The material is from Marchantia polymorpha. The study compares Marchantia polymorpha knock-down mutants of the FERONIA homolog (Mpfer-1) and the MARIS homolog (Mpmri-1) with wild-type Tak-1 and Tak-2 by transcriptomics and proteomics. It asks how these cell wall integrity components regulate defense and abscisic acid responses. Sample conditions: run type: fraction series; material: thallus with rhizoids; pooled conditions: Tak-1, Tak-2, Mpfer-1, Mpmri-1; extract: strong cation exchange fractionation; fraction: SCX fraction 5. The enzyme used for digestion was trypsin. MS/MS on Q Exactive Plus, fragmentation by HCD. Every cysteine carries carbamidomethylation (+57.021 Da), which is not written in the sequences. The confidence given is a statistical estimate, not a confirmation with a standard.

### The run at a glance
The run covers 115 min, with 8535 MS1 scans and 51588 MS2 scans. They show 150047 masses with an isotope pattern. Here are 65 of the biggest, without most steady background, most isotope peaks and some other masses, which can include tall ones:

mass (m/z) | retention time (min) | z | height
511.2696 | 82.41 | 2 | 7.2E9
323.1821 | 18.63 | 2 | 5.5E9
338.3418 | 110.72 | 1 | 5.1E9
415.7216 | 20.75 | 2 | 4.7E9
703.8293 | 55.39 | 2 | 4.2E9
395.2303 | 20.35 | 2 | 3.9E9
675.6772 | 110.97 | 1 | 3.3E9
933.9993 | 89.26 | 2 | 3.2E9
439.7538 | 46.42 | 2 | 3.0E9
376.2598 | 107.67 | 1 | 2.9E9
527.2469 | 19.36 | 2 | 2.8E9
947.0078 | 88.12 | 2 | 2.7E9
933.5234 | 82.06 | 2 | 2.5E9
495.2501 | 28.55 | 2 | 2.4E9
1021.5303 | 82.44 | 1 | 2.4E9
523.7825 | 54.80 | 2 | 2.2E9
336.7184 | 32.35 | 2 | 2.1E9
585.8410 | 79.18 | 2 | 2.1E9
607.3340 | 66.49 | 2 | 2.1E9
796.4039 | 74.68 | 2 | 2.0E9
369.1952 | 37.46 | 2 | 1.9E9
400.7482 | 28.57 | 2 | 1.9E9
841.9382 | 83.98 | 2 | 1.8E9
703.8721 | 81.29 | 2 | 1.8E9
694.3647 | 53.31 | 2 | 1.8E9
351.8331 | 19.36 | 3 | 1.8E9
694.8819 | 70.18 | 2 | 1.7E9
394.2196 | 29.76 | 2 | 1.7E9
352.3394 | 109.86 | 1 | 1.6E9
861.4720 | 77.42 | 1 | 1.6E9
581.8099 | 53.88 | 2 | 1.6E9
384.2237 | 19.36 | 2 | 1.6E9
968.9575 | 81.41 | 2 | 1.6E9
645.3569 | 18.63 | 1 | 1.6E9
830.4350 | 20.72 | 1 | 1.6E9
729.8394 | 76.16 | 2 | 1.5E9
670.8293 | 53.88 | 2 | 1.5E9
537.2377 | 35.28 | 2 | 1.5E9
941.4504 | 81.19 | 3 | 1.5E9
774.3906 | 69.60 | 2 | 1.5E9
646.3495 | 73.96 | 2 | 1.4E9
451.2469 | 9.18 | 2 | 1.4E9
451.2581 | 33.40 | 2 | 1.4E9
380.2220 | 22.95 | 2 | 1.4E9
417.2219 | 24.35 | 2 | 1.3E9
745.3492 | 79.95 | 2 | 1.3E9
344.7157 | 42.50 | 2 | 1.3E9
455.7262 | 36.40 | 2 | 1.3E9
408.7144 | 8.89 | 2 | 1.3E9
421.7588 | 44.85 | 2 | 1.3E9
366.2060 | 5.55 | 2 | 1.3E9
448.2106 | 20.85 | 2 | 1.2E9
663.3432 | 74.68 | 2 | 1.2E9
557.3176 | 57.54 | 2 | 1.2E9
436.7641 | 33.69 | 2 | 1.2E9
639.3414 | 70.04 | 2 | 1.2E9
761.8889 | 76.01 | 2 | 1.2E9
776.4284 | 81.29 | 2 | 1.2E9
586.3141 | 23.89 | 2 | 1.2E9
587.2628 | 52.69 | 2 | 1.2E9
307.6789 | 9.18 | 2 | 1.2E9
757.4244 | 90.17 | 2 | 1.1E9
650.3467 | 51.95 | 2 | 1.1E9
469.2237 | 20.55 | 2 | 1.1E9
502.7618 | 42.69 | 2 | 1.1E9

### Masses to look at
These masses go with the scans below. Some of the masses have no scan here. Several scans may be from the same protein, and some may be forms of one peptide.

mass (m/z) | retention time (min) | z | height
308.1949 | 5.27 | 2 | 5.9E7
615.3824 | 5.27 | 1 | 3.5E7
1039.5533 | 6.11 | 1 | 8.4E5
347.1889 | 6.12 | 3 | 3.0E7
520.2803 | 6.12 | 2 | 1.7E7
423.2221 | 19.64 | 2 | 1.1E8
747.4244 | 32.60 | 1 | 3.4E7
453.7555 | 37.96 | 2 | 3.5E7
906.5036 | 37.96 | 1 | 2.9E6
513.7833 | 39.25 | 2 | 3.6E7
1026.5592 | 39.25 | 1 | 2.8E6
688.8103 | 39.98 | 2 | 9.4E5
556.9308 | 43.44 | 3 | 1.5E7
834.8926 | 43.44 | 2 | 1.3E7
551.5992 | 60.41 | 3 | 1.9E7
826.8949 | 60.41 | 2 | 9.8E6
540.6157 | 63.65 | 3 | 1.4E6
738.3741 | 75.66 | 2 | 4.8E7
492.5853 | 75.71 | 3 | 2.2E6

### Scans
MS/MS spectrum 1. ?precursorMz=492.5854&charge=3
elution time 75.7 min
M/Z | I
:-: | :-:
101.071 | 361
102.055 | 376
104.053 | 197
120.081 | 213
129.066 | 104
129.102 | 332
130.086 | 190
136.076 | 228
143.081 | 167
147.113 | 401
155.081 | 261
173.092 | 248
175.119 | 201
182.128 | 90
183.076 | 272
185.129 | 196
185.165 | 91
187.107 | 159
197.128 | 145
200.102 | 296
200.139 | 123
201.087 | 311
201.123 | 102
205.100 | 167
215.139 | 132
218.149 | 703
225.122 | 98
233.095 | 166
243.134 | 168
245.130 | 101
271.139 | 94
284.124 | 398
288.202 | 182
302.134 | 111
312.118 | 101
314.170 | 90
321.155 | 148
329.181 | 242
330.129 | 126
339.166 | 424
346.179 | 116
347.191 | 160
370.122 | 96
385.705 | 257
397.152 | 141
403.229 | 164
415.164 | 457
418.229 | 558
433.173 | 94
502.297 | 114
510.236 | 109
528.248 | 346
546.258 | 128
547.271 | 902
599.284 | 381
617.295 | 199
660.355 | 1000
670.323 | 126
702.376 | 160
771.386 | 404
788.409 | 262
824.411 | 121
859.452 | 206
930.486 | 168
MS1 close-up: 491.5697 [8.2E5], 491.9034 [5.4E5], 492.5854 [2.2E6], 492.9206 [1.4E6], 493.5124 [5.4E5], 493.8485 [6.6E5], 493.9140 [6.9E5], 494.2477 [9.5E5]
Fragment assignments: y1 +K at 147.113 | y2 +A at 218.149 | y3 +E at 347.191 | y4 +A at 418.229 | y5 +E at 547.271 | y6 +L at 660.355 | y7 +Q at 788.409 | y8 +A at 859.452 | y9 +A at 930.486 | b2 +EA at 201.087 | b3 +T at 302.134 | b4 +M at 433.173 | b5 +L at 546.258 | b6 +A at 617.295 | y1-H2O at 129.102 | y1-NH3 at 130.086 | y2-H2O at 200.139 | y2-NH3 at 201.123 | y3-H2O at 329.181 | y7-NH3 at 771.386 | y7-H2O²⁺ at 385.705 | b2-H2O at 183.076 | b3-H2O at 284.124 | b4-H2O at 415.164 | b5-H2O at 528.248 | b6-H2O at 599.284 | b7-H2O at 670.323 | a1 at 102.055 | a2 at 173.092 | internal AA at 143.081 | internal LA at 185.129 | internal AQ at 200.102 | internal TM-CO at 205.100 | internal LE-CO at 215.139 | internal LE-H2O at 225.122 | internal TM at 233.095 | internal LE at 243.134 | internal ML at 245.130 | internal AAQ at 271.139 | internal EAE-H2O at 312.118 | internal LEA at 314.170 | internal EAE at 330.129 | internal TML at 346.179 | Imm-Q at 101.071 | Imm-M at 104.053
Possible peptides:
- EATMLAAQLEAEAK (99%)

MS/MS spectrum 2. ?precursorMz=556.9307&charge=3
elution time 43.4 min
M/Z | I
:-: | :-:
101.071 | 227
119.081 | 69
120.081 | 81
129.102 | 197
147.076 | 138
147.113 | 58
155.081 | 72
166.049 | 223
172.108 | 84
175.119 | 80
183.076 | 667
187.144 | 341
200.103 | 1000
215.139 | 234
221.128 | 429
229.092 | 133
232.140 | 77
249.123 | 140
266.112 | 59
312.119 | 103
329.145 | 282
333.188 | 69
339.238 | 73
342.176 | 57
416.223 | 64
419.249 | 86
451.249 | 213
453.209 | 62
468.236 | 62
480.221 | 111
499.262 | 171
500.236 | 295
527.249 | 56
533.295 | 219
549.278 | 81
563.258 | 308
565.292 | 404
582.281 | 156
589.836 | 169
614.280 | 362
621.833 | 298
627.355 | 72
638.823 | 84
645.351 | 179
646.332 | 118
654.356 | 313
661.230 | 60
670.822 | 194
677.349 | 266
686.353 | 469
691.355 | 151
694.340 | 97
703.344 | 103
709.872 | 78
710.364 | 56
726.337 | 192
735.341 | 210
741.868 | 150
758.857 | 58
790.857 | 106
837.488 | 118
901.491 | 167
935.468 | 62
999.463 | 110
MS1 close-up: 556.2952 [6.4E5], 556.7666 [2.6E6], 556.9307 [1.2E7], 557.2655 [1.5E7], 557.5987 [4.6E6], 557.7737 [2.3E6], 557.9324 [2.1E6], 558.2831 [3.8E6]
Fragment assignments: y1 +R at 175.119 | y2 +G at 232.140 | y3 +T at 333.188 | y4 +M(+15.99) at 480.221 | y5 +T(+79.97) at 661.230 | y8 +PLK at 999.463 | y8²⁺ at 500.236 | y11²⁺ +GGN at 614.280 | y12²⁺ +L at 670.822 | y13²⁺ +E at 735.341 | b2 +AQ at 200.103 | b3 +E at 329.145 | y4-CH4SO at 416.223 | y5-H3PO4 at 563.258 | y6-H3PO4 at 691.355 | y8-H3PO4 at 901.491 | y8-CH4SO at 935.468 | y8-H3PO4²⁺ at 451.249 | y8-CH4SO²⁺ at 468.236 | y11-H3PO4²⁺ at 565.292 | y11-CH4SO²⁺ at 582.281 | y12-H3PO4²⁺ at 621.833 | y12-CH4SO²⁺ at 638.823 | y13-H3PO4²⁺ at 686.353 | y13-CH4SO²⁺ at 703.344 | y13-H2O²⁺ at 726.337 | y14-NH3²⁺ at 790.857 | b2-NH3 at 183.076 | b3-NH3 at 312.119 | a2 at 172.108 | internal GGN at 229.092 | internal PLK at 339.238 | internal LGGN at 342.176 | Imm-Q at 101.071
Possible peptides:
- AQELGGNPLKT(+79.97)M(+15.99)TGR (98%)

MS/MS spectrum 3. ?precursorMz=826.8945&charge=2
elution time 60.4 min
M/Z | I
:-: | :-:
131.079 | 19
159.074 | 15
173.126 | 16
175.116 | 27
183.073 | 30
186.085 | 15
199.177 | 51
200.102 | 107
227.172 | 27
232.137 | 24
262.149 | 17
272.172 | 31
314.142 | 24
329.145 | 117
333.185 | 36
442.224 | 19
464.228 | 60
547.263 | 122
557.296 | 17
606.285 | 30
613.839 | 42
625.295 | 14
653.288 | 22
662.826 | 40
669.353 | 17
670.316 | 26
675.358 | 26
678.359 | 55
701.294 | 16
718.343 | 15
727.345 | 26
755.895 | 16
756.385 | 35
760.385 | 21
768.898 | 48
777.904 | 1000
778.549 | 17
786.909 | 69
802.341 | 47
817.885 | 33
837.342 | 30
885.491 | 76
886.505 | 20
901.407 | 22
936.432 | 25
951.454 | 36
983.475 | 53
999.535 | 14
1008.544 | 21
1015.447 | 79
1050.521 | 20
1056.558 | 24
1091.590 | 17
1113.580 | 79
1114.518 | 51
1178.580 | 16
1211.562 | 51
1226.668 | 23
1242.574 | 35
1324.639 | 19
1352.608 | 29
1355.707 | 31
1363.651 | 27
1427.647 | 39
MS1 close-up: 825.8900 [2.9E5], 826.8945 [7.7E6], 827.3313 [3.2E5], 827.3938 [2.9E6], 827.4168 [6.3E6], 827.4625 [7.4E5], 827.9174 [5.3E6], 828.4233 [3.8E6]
Relative to scan 2, this peptide measures about 16.00 Da lighter. The peaks in common include that scan's b2, b3, y1, y2 and y3. Shifted by that mass, divided by the ion's charge: scan 2's y4 to 464.228, y8 to 983.475, y11²⁺ to 606.285, y12²⁺ to 662.826, y13²⁺ to 727.345.
Fragment assignments: y1 +R at 175.116 | y2 +G at 232.137 | y3 +T at 333.185 | y4 +M at 464.228 | y8 at 983.475 | y11 +GGN at 1211.562 | y11²⁺ at 606.285 | y12 +L at 1324.639 | y12²⁺ at 662.826 | y13²⁺ +E at 727.345 | b2 +AQ at 200.102 | b3 +E at 329.145 | b4 +L at 442.224 | b7 +GGN at 670.316 | b10 +PLK at 1008.544 | y5-H3PO4 at 547.263 | y6-H3PO4 at 675.358 | y8-H3PO4 at 885.491 | y9-H3PO4 at 999.535 | y10-H3PO4 at 1056.558 | y11-H3PO4 at 1113.580 | y11-H3PO4²⁺ at 557.296 | y12-H3PO4 at 1226.668 | y12-H3PO4²⁺ at 613.839 | y13-H3PO4 at 1355.707 | y13-H3PO4²⁺ at 678.359 | y13-H2O²⁺ at 718.343 | b2-NH3 at 183.073 | b7-NH3 at 653.288 | b11-H3PO4 at 1091.590 | precursor-H3PO4²⁺ at 777.904 | precursor-H2O²⁺ at 817.885 | internal TG at 159.074
Possible peptides:
- AQELGGNPLKT(+79.97)MTGR (98%)

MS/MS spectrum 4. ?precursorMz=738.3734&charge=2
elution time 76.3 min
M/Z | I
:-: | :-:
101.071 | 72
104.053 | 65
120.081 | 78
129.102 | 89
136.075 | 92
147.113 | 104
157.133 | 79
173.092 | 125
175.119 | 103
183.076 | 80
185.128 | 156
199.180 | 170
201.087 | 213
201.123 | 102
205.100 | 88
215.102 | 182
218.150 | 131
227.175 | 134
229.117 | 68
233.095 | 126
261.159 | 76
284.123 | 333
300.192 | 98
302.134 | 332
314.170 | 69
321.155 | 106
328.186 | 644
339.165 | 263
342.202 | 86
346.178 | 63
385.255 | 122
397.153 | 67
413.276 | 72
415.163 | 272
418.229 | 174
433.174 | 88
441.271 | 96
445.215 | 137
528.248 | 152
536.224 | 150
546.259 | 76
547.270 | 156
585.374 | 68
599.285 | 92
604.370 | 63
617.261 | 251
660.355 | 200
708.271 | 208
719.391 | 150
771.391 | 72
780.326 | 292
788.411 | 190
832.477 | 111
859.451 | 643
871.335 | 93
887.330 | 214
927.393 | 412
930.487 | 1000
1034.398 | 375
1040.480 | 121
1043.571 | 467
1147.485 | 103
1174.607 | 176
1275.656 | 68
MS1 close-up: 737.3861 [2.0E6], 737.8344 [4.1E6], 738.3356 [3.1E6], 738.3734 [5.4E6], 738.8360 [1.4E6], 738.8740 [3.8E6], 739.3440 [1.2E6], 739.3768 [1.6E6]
The same neutral mass as scan 1, at another charge. Shared peaks include that scan's y1, y2, y4, y5, y6, y7, y8 and y9.
Fragment assignments: y1 +K at 147.113 | y2 +A at 218.150 | y4 +AE at 418.229 | y5 +E at 547.270 | y6 +L at 660.355 | y7 +Q at 788.411 | y8 +A at 859.451 | y9 +A at 930.487 | y10 +L at 1043.571 | y11 +M at 1174.607 | y12 +T at 1275.656 | b2 +EA at 201.087 | b3 +T at 302.134 | b4 +M at 433.174 | b5 +L at 546.259 | y1-H2O at 129.102 | y2-NH3 at 201.123 | y7-NH3 at 771.391 | b2-H2O at 183.076 | b3-H2O at 284.123 | b4-H2O at 415.163 | b5-H2O at 528.248 | b6-H2O at 599.285 | a2 at 173.092 | internal LA-CO at 157.133 | internal LA at 185.128 | internal TM-CO at 205.100 | internal TM at 233.095 | internal LEA at 314.170 | internal TML at 346.178 | Imm-Q at 101.071 | Imm-M at 104.053
Possible peptides:
- EATMLAAQLEAEAK (99%)

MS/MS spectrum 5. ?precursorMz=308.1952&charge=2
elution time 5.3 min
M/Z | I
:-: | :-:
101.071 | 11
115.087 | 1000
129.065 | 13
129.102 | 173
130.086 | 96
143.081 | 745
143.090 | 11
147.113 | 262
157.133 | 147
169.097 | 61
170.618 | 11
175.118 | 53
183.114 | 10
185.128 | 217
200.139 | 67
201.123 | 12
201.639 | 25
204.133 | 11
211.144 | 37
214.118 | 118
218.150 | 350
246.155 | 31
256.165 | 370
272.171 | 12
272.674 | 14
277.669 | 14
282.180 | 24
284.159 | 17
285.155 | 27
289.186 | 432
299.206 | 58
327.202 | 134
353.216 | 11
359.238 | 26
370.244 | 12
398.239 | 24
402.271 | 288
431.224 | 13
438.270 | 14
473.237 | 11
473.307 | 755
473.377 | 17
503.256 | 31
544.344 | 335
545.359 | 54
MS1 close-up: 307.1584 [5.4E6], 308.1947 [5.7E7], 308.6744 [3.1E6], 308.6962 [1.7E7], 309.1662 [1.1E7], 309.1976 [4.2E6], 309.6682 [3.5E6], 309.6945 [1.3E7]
Fragment assignments: y1 +K at 147.113 | y2 +A at 218.150 | y3 +A at 289.186 | y4 +L at 402.271 | y4²⁺ at 201.639 | y5 +A at 473.307 | y6 +A at 544.344 | y6²⁺ at 272.674 | b2 +AA at 143.081 | b3 +A at 214.118 | b4 +L at 327.202 | b5 +A at 398.239 | y1-H2O at 129.102 | y1-NH3 at 130.086 | y2-H2O at 200.139 | y2-NH3 at 201.123 | a2 at 115.087 | a4 at 299.206 | a5 at 370.244 | internal AL-CO at 157.133 | internal AL at 185.128 | internal AAL at 256.165
Possible peptides:
- AAALAAK (99%)

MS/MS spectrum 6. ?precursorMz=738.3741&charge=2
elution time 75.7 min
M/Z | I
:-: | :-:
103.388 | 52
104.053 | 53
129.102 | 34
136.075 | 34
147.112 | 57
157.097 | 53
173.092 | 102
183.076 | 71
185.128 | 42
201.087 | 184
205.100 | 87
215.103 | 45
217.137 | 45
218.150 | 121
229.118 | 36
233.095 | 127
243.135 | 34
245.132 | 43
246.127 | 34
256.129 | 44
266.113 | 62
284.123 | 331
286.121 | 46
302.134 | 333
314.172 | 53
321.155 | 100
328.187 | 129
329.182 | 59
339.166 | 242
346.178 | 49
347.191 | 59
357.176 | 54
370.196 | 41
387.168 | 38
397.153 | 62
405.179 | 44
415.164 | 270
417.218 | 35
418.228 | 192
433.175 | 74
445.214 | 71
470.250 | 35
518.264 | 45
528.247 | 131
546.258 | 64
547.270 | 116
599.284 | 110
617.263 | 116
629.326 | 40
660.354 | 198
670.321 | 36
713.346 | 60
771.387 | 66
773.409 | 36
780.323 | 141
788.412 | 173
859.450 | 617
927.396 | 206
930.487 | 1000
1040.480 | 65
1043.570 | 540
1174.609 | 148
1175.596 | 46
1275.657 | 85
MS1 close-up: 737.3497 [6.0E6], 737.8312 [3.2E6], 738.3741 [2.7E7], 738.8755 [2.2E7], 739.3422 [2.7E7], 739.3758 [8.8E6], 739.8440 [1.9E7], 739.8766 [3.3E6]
The same neutral mass as scan 1, in a different charge state and at about the same time. Shared peaks include scan 1's y2, y3, y4, y5, y6, y7, y8 and y9.
Fragment assignments: y1 +K at 147.112 | y2 +A at 218.150 | y3 +E at 347.191 | y4 +A at 418.228 | y5 +E at 547.270 | y6 +L at 660.354 | y7 +Q at 788.412 | y8 +A at 859.450 | y9 +A at 930.487 | y10 +L at 1043.570 | y11 +M at 1174.609 | y12 +T at 1275.657 | b2 +EA at 201.087 | b3 +T at 302.134 | b4 +M at 433.175 | b5 +L at 546.258 | y1-H2O at 129.102 | y3-H2O at 329.182 | y7-NH3 at 771.387 | y12-H2O²⁺ at 629.326 | b2-H2O at 183.076 | b3-H2O at 284.123 | b4-H2O at 415.164 | b5-H2O at 528.247 | b6-H2O at 599.284 | b7-H2O at 670.321 | a2 at 173.092 | a4 at 405.179 | a5 at 518.264 | internal LA at 185.128 | internal TM-CO at 205.100 | internal ML-CO at 217.137 | internal TM at 233.095 | internal LE at 243.135 | internal ML at 245.132 | internal LEA at 314.172 | internal TML at 346.178 | internal ATML at 417.218 | Imm-M at 104.053
Possible peptides:
- EATMLAAQLEAEAK (99%)

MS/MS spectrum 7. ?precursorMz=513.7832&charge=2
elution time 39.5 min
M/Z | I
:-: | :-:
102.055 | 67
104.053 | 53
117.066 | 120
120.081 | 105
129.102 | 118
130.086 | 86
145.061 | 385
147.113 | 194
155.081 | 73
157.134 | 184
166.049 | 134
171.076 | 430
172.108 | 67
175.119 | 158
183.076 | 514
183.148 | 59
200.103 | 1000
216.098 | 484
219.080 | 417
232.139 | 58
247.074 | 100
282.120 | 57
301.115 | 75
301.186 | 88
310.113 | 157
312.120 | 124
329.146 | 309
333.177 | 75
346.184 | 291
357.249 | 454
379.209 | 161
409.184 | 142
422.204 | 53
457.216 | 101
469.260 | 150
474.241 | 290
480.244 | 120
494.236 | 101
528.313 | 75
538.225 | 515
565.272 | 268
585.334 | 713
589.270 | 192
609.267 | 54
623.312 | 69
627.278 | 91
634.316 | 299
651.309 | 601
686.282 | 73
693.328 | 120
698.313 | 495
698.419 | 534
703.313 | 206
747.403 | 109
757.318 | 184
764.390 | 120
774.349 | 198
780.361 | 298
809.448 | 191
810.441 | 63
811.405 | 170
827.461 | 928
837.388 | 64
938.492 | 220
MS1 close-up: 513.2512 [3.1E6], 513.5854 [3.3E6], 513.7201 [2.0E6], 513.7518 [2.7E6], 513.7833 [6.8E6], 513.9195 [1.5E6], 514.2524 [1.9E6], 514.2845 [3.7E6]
Compared with scan 3, the neutral mass is about 626.22 Da lighter. The peaks in common include scan 3's b2 and b3. Moved by the same mass: that scan's y8 to 357.249 (y3 here), y11 to 585.334 (y6 here), y12 to 698.419 (y7 here).
Fragment assignments: y1 +K at 147.113 | y3 +PL at 357.249 | y5 +GN at 528.313 | y6 +G at 585.334 | y7 +L at 698.419 | y8 +E at 827.461 | b2 +AQ at 200.103 | b3 +E at 329.146 | y1-H2O at 129.102 | y1-NH3 at 130.086 | y8-H2O at 809.448 | y8-NH3 at 810.441 | y9-NH3 at 938.492 | y9-H2O²⁺ at 469.260 | b2-NH3 at 183.076 | b3-NH3 at 312.120 | a2 at 172.108 | Imm-E at 102.055
Possible peptides:
- AQELGGNPLK (99%)
Likely interfering peptide: DMSQADFGR (2+, m/z 513.72): y1 at 175.119 | y2 at 232.139 | b2 at 247.074 | y3 at 379.209 | y4 at 494.236 | y5 at 565.272 | y6 at 693.328 | y7 at 780.361

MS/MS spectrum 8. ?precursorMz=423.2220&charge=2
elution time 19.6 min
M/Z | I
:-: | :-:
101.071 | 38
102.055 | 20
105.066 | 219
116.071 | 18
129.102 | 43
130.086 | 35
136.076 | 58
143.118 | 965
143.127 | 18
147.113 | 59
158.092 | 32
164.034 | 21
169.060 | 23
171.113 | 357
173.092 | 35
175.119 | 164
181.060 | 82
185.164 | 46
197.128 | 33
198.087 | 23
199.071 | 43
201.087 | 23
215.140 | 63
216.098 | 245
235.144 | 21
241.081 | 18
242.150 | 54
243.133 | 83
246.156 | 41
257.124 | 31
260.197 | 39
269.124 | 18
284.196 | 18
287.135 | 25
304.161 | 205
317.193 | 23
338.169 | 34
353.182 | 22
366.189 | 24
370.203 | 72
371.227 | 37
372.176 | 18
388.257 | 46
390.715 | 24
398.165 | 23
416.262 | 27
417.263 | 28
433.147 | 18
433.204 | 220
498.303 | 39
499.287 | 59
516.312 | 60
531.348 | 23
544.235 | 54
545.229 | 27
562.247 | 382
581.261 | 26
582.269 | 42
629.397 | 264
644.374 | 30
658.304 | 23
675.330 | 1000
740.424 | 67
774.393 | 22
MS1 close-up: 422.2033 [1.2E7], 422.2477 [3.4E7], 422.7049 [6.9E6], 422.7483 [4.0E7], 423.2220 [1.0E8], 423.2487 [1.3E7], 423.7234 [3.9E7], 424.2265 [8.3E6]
Fragment assignments: y1 +R at 175.119 | y2 +E at 304.161 | y3 +E at 433.204 | y4 +E at 562.247 | y5 +L at 675.330 | y5²⁺ at 338.169 | y6 +V at 774.393 | b2 +AV at 171.113 | b3 +L at 284.196 | y1-NH3 at 158.092 | y2-NH3 at 287.135 | y4-H2O at 544.235 | y5-NH3 at 658.304 | a2 at 143.118 | internal LE-CO at 215.140 | internal LE at 243.133 | internal LEE at 372.176 | Imm-E at 102.055
Possible peptides:
- AVLEEER (99%)

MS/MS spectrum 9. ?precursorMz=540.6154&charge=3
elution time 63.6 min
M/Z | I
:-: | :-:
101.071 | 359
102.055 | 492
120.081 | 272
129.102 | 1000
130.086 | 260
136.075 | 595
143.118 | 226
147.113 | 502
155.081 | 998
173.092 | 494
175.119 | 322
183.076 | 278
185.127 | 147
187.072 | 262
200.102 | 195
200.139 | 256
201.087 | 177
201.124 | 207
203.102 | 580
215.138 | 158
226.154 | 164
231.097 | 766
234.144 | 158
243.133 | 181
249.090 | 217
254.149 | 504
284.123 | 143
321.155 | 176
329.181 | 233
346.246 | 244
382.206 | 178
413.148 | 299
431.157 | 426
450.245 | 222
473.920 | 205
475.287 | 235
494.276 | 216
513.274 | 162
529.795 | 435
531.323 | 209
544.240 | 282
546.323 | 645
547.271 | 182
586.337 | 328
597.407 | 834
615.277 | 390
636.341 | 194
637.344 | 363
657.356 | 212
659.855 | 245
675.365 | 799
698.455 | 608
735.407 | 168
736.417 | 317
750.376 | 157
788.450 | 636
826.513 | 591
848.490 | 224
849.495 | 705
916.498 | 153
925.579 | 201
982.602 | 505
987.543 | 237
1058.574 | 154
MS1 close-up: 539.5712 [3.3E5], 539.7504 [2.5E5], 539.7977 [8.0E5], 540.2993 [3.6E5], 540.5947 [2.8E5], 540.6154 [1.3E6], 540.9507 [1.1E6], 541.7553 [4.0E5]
Fragment assignments: y1 +K at 147.113 | y3 +AK at 346.246 | y4 +E at 475.287 | y5 +A at 546.323 | y6 +E at 675.365 | y7 +L at 788.450 | y9 +AQ at 987.543 | y9²⁺ at 494.276 | y10 +A at 1058.574 | y10²⁺ at 529.795 | y11²⁺ +L at 586.337 | y12²⁺ +M(+15.99) at 659.855 | y13³⁺ +T at 473.920 | b2 +EA at 201.087 | y1-H2O at 129.102 | y1-NH3 at 130.086 | y6-H2O at 657.356 | y6-H2O²⁺ at 329.181 | y8-NH3²⁺ at 450.245 | b2-H2O at 183.076 | b3-H2O at 284.123 | b4-H2O at 431.157 | b5-H2O at 544.240 | b6-H2O at 615.277 | a1 at 102.055 | a2 at 173.092 | Imm-Q at 101.071
Possible peptides:
- EATM(+15.99)LAAQLEAEAKK (99%)

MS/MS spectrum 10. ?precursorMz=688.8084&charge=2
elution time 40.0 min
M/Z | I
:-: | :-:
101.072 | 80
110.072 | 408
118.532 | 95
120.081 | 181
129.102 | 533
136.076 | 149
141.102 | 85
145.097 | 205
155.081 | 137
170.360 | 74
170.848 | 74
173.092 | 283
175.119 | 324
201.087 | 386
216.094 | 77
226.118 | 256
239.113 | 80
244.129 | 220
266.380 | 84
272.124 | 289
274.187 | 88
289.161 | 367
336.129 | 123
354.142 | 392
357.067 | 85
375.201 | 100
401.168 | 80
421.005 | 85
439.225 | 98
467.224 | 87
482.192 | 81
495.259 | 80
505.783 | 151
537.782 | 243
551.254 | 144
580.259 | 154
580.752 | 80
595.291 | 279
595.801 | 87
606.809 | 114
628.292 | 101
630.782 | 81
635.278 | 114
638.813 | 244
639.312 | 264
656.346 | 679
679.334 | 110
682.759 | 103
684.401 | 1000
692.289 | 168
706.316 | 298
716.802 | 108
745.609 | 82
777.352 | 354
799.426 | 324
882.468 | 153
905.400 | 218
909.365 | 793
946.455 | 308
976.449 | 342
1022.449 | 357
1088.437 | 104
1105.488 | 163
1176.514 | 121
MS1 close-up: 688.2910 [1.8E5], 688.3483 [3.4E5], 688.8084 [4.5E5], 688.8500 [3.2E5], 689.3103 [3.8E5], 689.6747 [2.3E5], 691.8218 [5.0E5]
Fragment assignments: y1 +R at 175.119 | y3 +EA at 375.201 | y5 +ME at 635.278 | y6 +A at 706.316 | y7 +A at 777.352 | y8 +Q at 905.400 | y9 +A at 976.449 | y10 +E at 1105.488 | y11 +A at 1176.514 | b2 +AE at 201.087 | b3 +A at 272.124 | b4 +E at 401.168 | y11-NH3²⁺ at 580.259 | a2 at 173.092 | a3 at 244.129 | Imm-Q at 101.072
Possible peptides:
- AEAEAQAAMEEAR (99%)

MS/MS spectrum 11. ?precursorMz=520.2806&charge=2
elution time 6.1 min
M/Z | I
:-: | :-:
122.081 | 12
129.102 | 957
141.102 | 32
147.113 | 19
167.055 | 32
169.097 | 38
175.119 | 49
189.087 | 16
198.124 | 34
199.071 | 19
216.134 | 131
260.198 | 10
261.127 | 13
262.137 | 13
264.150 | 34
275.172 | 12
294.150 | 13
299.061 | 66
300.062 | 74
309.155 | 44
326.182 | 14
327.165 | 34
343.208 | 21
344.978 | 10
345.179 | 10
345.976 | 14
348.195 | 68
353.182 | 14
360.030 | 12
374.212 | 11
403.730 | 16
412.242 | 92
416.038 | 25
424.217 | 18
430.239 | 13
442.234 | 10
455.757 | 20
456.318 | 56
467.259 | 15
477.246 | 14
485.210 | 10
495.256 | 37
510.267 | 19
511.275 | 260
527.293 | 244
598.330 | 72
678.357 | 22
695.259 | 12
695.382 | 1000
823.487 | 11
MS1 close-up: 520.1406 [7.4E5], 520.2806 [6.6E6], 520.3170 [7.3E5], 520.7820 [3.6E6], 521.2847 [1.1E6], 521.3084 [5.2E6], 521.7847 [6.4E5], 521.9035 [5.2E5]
Fragment assignments: y1 +R at 175.119 | y3 +PA at 343.208 | y4 +S at 430.239 | y5 +P at 527.293 | y5²⁺ at 264.150 | y6 +A at 598.330 | y7 +P at 695.382 | y7²⁺ at 348.195 | y8²⁺ +K at 412.242 | y9²⁺ +S at 455.757 | b3 +ESK at 345.179 | b4 +P at 442.234 | y3-NH3 at 326.182 | y5-NH3 at 510.267 | y7-NH3 at 678.357 | y8-NH3²⁺ at 403.730 | b2-H2O at 199.071 | b3-H2O at 327.165 | b4-H2O at 424.217 | b5-H2O at 495.256 | a2 at 189.087 | precursor-H2O²⁺ at 511.275 | internal PA-CO at 141.102 | internal PA at 169.097 | internal SK-H2O at 198.124 | internal SK at 216.134 | internal PAPS at 353.182
Possible peptides:
- ESKPAPSPAR (99%)

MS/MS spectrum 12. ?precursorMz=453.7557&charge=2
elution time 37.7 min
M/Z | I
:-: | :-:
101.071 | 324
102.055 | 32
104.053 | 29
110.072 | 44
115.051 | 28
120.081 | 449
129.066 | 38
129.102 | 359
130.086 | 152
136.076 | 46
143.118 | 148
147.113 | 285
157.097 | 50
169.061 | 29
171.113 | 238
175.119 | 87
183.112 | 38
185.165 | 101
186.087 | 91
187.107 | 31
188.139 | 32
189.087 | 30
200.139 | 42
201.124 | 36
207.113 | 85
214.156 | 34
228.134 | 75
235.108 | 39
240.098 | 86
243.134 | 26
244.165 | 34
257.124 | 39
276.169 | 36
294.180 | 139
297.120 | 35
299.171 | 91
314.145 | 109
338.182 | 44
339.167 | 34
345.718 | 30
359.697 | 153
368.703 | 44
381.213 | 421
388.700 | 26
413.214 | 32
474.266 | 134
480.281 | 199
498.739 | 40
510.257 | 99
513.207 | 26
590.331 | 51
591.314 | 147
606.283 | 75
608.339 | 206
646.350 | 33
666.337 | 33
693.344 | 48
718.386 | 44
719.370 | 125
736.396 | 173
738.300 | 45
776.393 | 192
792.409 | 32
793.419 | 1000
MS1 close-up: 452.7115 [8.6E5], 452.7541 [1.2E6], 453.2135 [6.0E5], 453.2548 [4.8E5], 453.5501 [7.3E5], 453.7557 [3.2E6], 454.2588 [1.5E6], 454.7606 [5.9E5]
Fragment assignments: y1 +K at 147.113 | y2 +F at 294.180 | y3 +S at 381.213 | y4 +V at 480.281 | y5 +Q at 608.339 | y6 +Q at 736.396 | y6²⁺ at 368.703 | y7 +G at 793.419 | b2 +LG at 171.113 | b3 +Q at 299.171 | y1-H2O at 129.102 | y1-NH3 at 130.086 | y2-H2O at 276.169 | y5-H2O at 590.331 | y5-NH3 at 591.314 | y6-H2O at 718.386 | y6-NH3 at 719.370 | y6-H2O²⁺ at 359.697 | y7-NH3 at 776.393 | y7-NH3²⁺ at 388.700 | a2 at 143.118 | internal GQ at 186.087 | internal VS at 187.107 | internal QV-CO at 200.139 | internal SF-CO at 207.113 | internal QV at 228.134 | internal SF at 235.108 | internal QQ at 257.124 | internal GQQ at 314.145 | internal GQQV at 413.214 | Imm-Q at 101.071 | Imm-F at 120.081
Possible peptides:
- LGQQVSFK (99%)

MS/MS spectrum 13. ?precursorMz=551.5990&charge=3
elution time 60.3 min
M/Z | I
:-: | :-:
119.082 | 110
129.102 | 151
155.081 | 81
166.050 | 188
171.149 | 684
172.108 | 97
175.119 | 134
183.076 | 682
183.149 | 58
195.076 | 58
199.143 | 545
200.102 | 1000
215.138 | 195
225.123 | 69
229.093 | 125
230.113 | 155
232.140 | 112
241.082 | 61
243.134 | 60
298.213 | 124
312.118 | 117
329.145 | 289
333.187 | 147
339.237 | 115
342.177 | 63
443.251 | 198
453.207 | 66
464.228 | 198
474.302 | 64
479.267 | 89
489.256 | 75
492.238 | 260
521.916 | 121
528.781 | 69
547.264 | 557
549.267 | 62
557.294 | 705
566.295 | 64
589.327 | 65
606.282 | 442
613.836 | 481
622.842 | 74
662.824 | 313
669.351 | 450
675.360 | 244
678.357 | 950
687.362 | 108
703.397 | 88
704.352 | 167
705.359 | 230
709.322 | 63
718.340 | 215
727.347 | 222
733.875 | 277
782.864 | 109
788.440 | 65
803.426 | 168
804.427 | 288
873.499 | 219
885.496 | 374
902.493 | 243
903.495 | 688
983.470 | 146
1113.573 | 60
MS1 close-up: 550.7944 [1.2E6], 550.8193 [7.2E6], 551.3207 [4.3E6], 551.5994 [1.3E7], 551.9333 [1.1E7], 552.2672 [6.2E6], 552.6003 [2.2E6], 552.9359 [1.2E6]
The same neutral mass as scan 3, in a different charge state and at about the same time. The peaks in common include scan 3's y1, y2, y3, y4, y8, y11²⁺, y12²⁺ and y13²⁺.
Fragment assignments: y1 +R at 175.119 | y2 +G at 232.140 | y3 +T at 333.187 | y4 +M at 464.228 | y8 at 983.470 | y8²⁺ at 492.238 | y11²⁺ +GGN at 606.282 | y12²⁺ +L at 662.824 | y13²⁺ +E at 727.347 | b2 +AQ at 200.102 | b3 +E at 329.145 | y5-H3PO4 at 547.264 | y6-H3PO4 at 675.360 | y7-H3PO4 at 788.440 | y8-H3PO4 at 885.496 | y8-H3PO4²⁺ at 443.251 | y10-H3PO4²⁺ at 528.781 | y11-H3PO4 at 1113.573 | y11-H3PO4²⁺ at 557.294 | y12-H3PO4²⁺ at 613.836 | y13-H3PO4²⁺ at 678.357 | y13-H2O²⁺ at 718.340 | y14-NH3²⁺ at 782.864 | b2-NH3 at 183.076 | b3-NH3 at 312.118 | a2 at 172.108 | internal EL-CO at 215.138 | internal EL-H2O at 225.123 | internal GGN at 229.093 | internal EL at 243.134 | internal PLK at 339.237 | internal LGGN at 342.177
Possible peptides:
- AQELGGNPLKT(+79.97)MTGR (99%)

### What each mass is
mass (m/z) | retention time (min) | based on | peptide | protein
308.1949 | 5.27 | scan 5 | AAALAAK | NAD(P)-binding domain-containing protein (A0A176VIE5)
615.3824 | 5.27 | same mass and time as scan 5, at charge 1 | AAALAAK | NAD(P)-binding domain-containing protein (A0A176VIE5)
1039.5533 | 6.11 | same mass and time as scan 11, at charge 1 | ESKPAPSPAR | NAD(P)-binding domain-containing protein (A0A176VIE5)
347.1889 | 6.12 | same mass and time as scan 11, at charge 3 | ESKPAPSPAR | NAD(P)-binding domain-containing protein (A0A176VIE5)
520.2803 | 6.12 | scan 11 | ESKPAPSPAR | NAD(P)-binding domain-containing protein (A0A176VIE5)
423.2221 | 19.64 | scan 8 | AVLEEER | NAD(P)-binding domain-containing protein (A0A176VIE5)
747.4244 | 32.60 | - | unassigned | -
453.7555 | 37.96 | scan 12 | LGQQVSFK | NAD(P)-binding domain-containing protein (A0A176VIE5)
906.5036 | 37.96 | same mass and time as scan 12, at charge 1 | LGQQVSFK | NAD(P)-binding domain-containing protein (A0A176VIE5)
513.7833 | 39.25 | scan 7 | AQELGGNPLK | NAD(P)-binding domain-containing protein (A0A176VIE5)
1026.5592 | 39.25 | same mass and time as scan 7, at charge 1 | AQELGGNPLK | NAD(P)-binding domain-containing protein (A0A176VIE5)
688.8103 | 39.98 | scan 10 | AEAEAQAAMEEAR | NAD(P)-binding domain-containing protein (A0A176VIE5)
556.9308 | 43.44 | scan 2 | AQELGGNPLKT(+79.97)M(+15.99)TGR | NAD(P)-binding domain-containing protein (A0A176VIE5)
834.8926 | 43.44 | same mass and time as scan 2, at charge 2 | AQELGGNPLKT(+79.97)M(+15.99)TGR | NAD(P)-binding domain-containing protein (A0A176VIE5)
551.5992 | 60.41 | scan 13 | AQELGGNPLKT(+79.97)MTGR | NAD(P)-binding domain-containing protein (A0A176VIE5)
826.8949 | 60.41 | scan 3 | AQELGGNPLKT(+79.97)MTGR | NAD(P)-binding domain-containing protein (A0A176VIE5)
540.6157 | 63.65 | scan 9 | EATM(+15.99)LAAQLEAEAKK | NAD(P)-binding domain-containing protein (A0A176VIE5)
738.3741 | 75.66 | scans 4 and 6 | EATMLAAQLEAEAK | NAD(P)-binding domain-containing protein (A0A176VIE5)
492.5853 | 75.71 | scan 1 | EATMLAAQLEAEAK | NAD(P)-binding domain-containing protein (A0A176VIE5)

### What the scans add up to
- Scans 1, 2, 3, 4, 5, 6, 7, 8, 9, 10, 11, 12 and 13: 9 peptides of NAD(P)-binding domain-containing protein (AXG93_960s1210, A0A176VIE5). These scans cover residues 441-447, 463-490, 498-504, 523-545 and 589-598 of its 630 residues.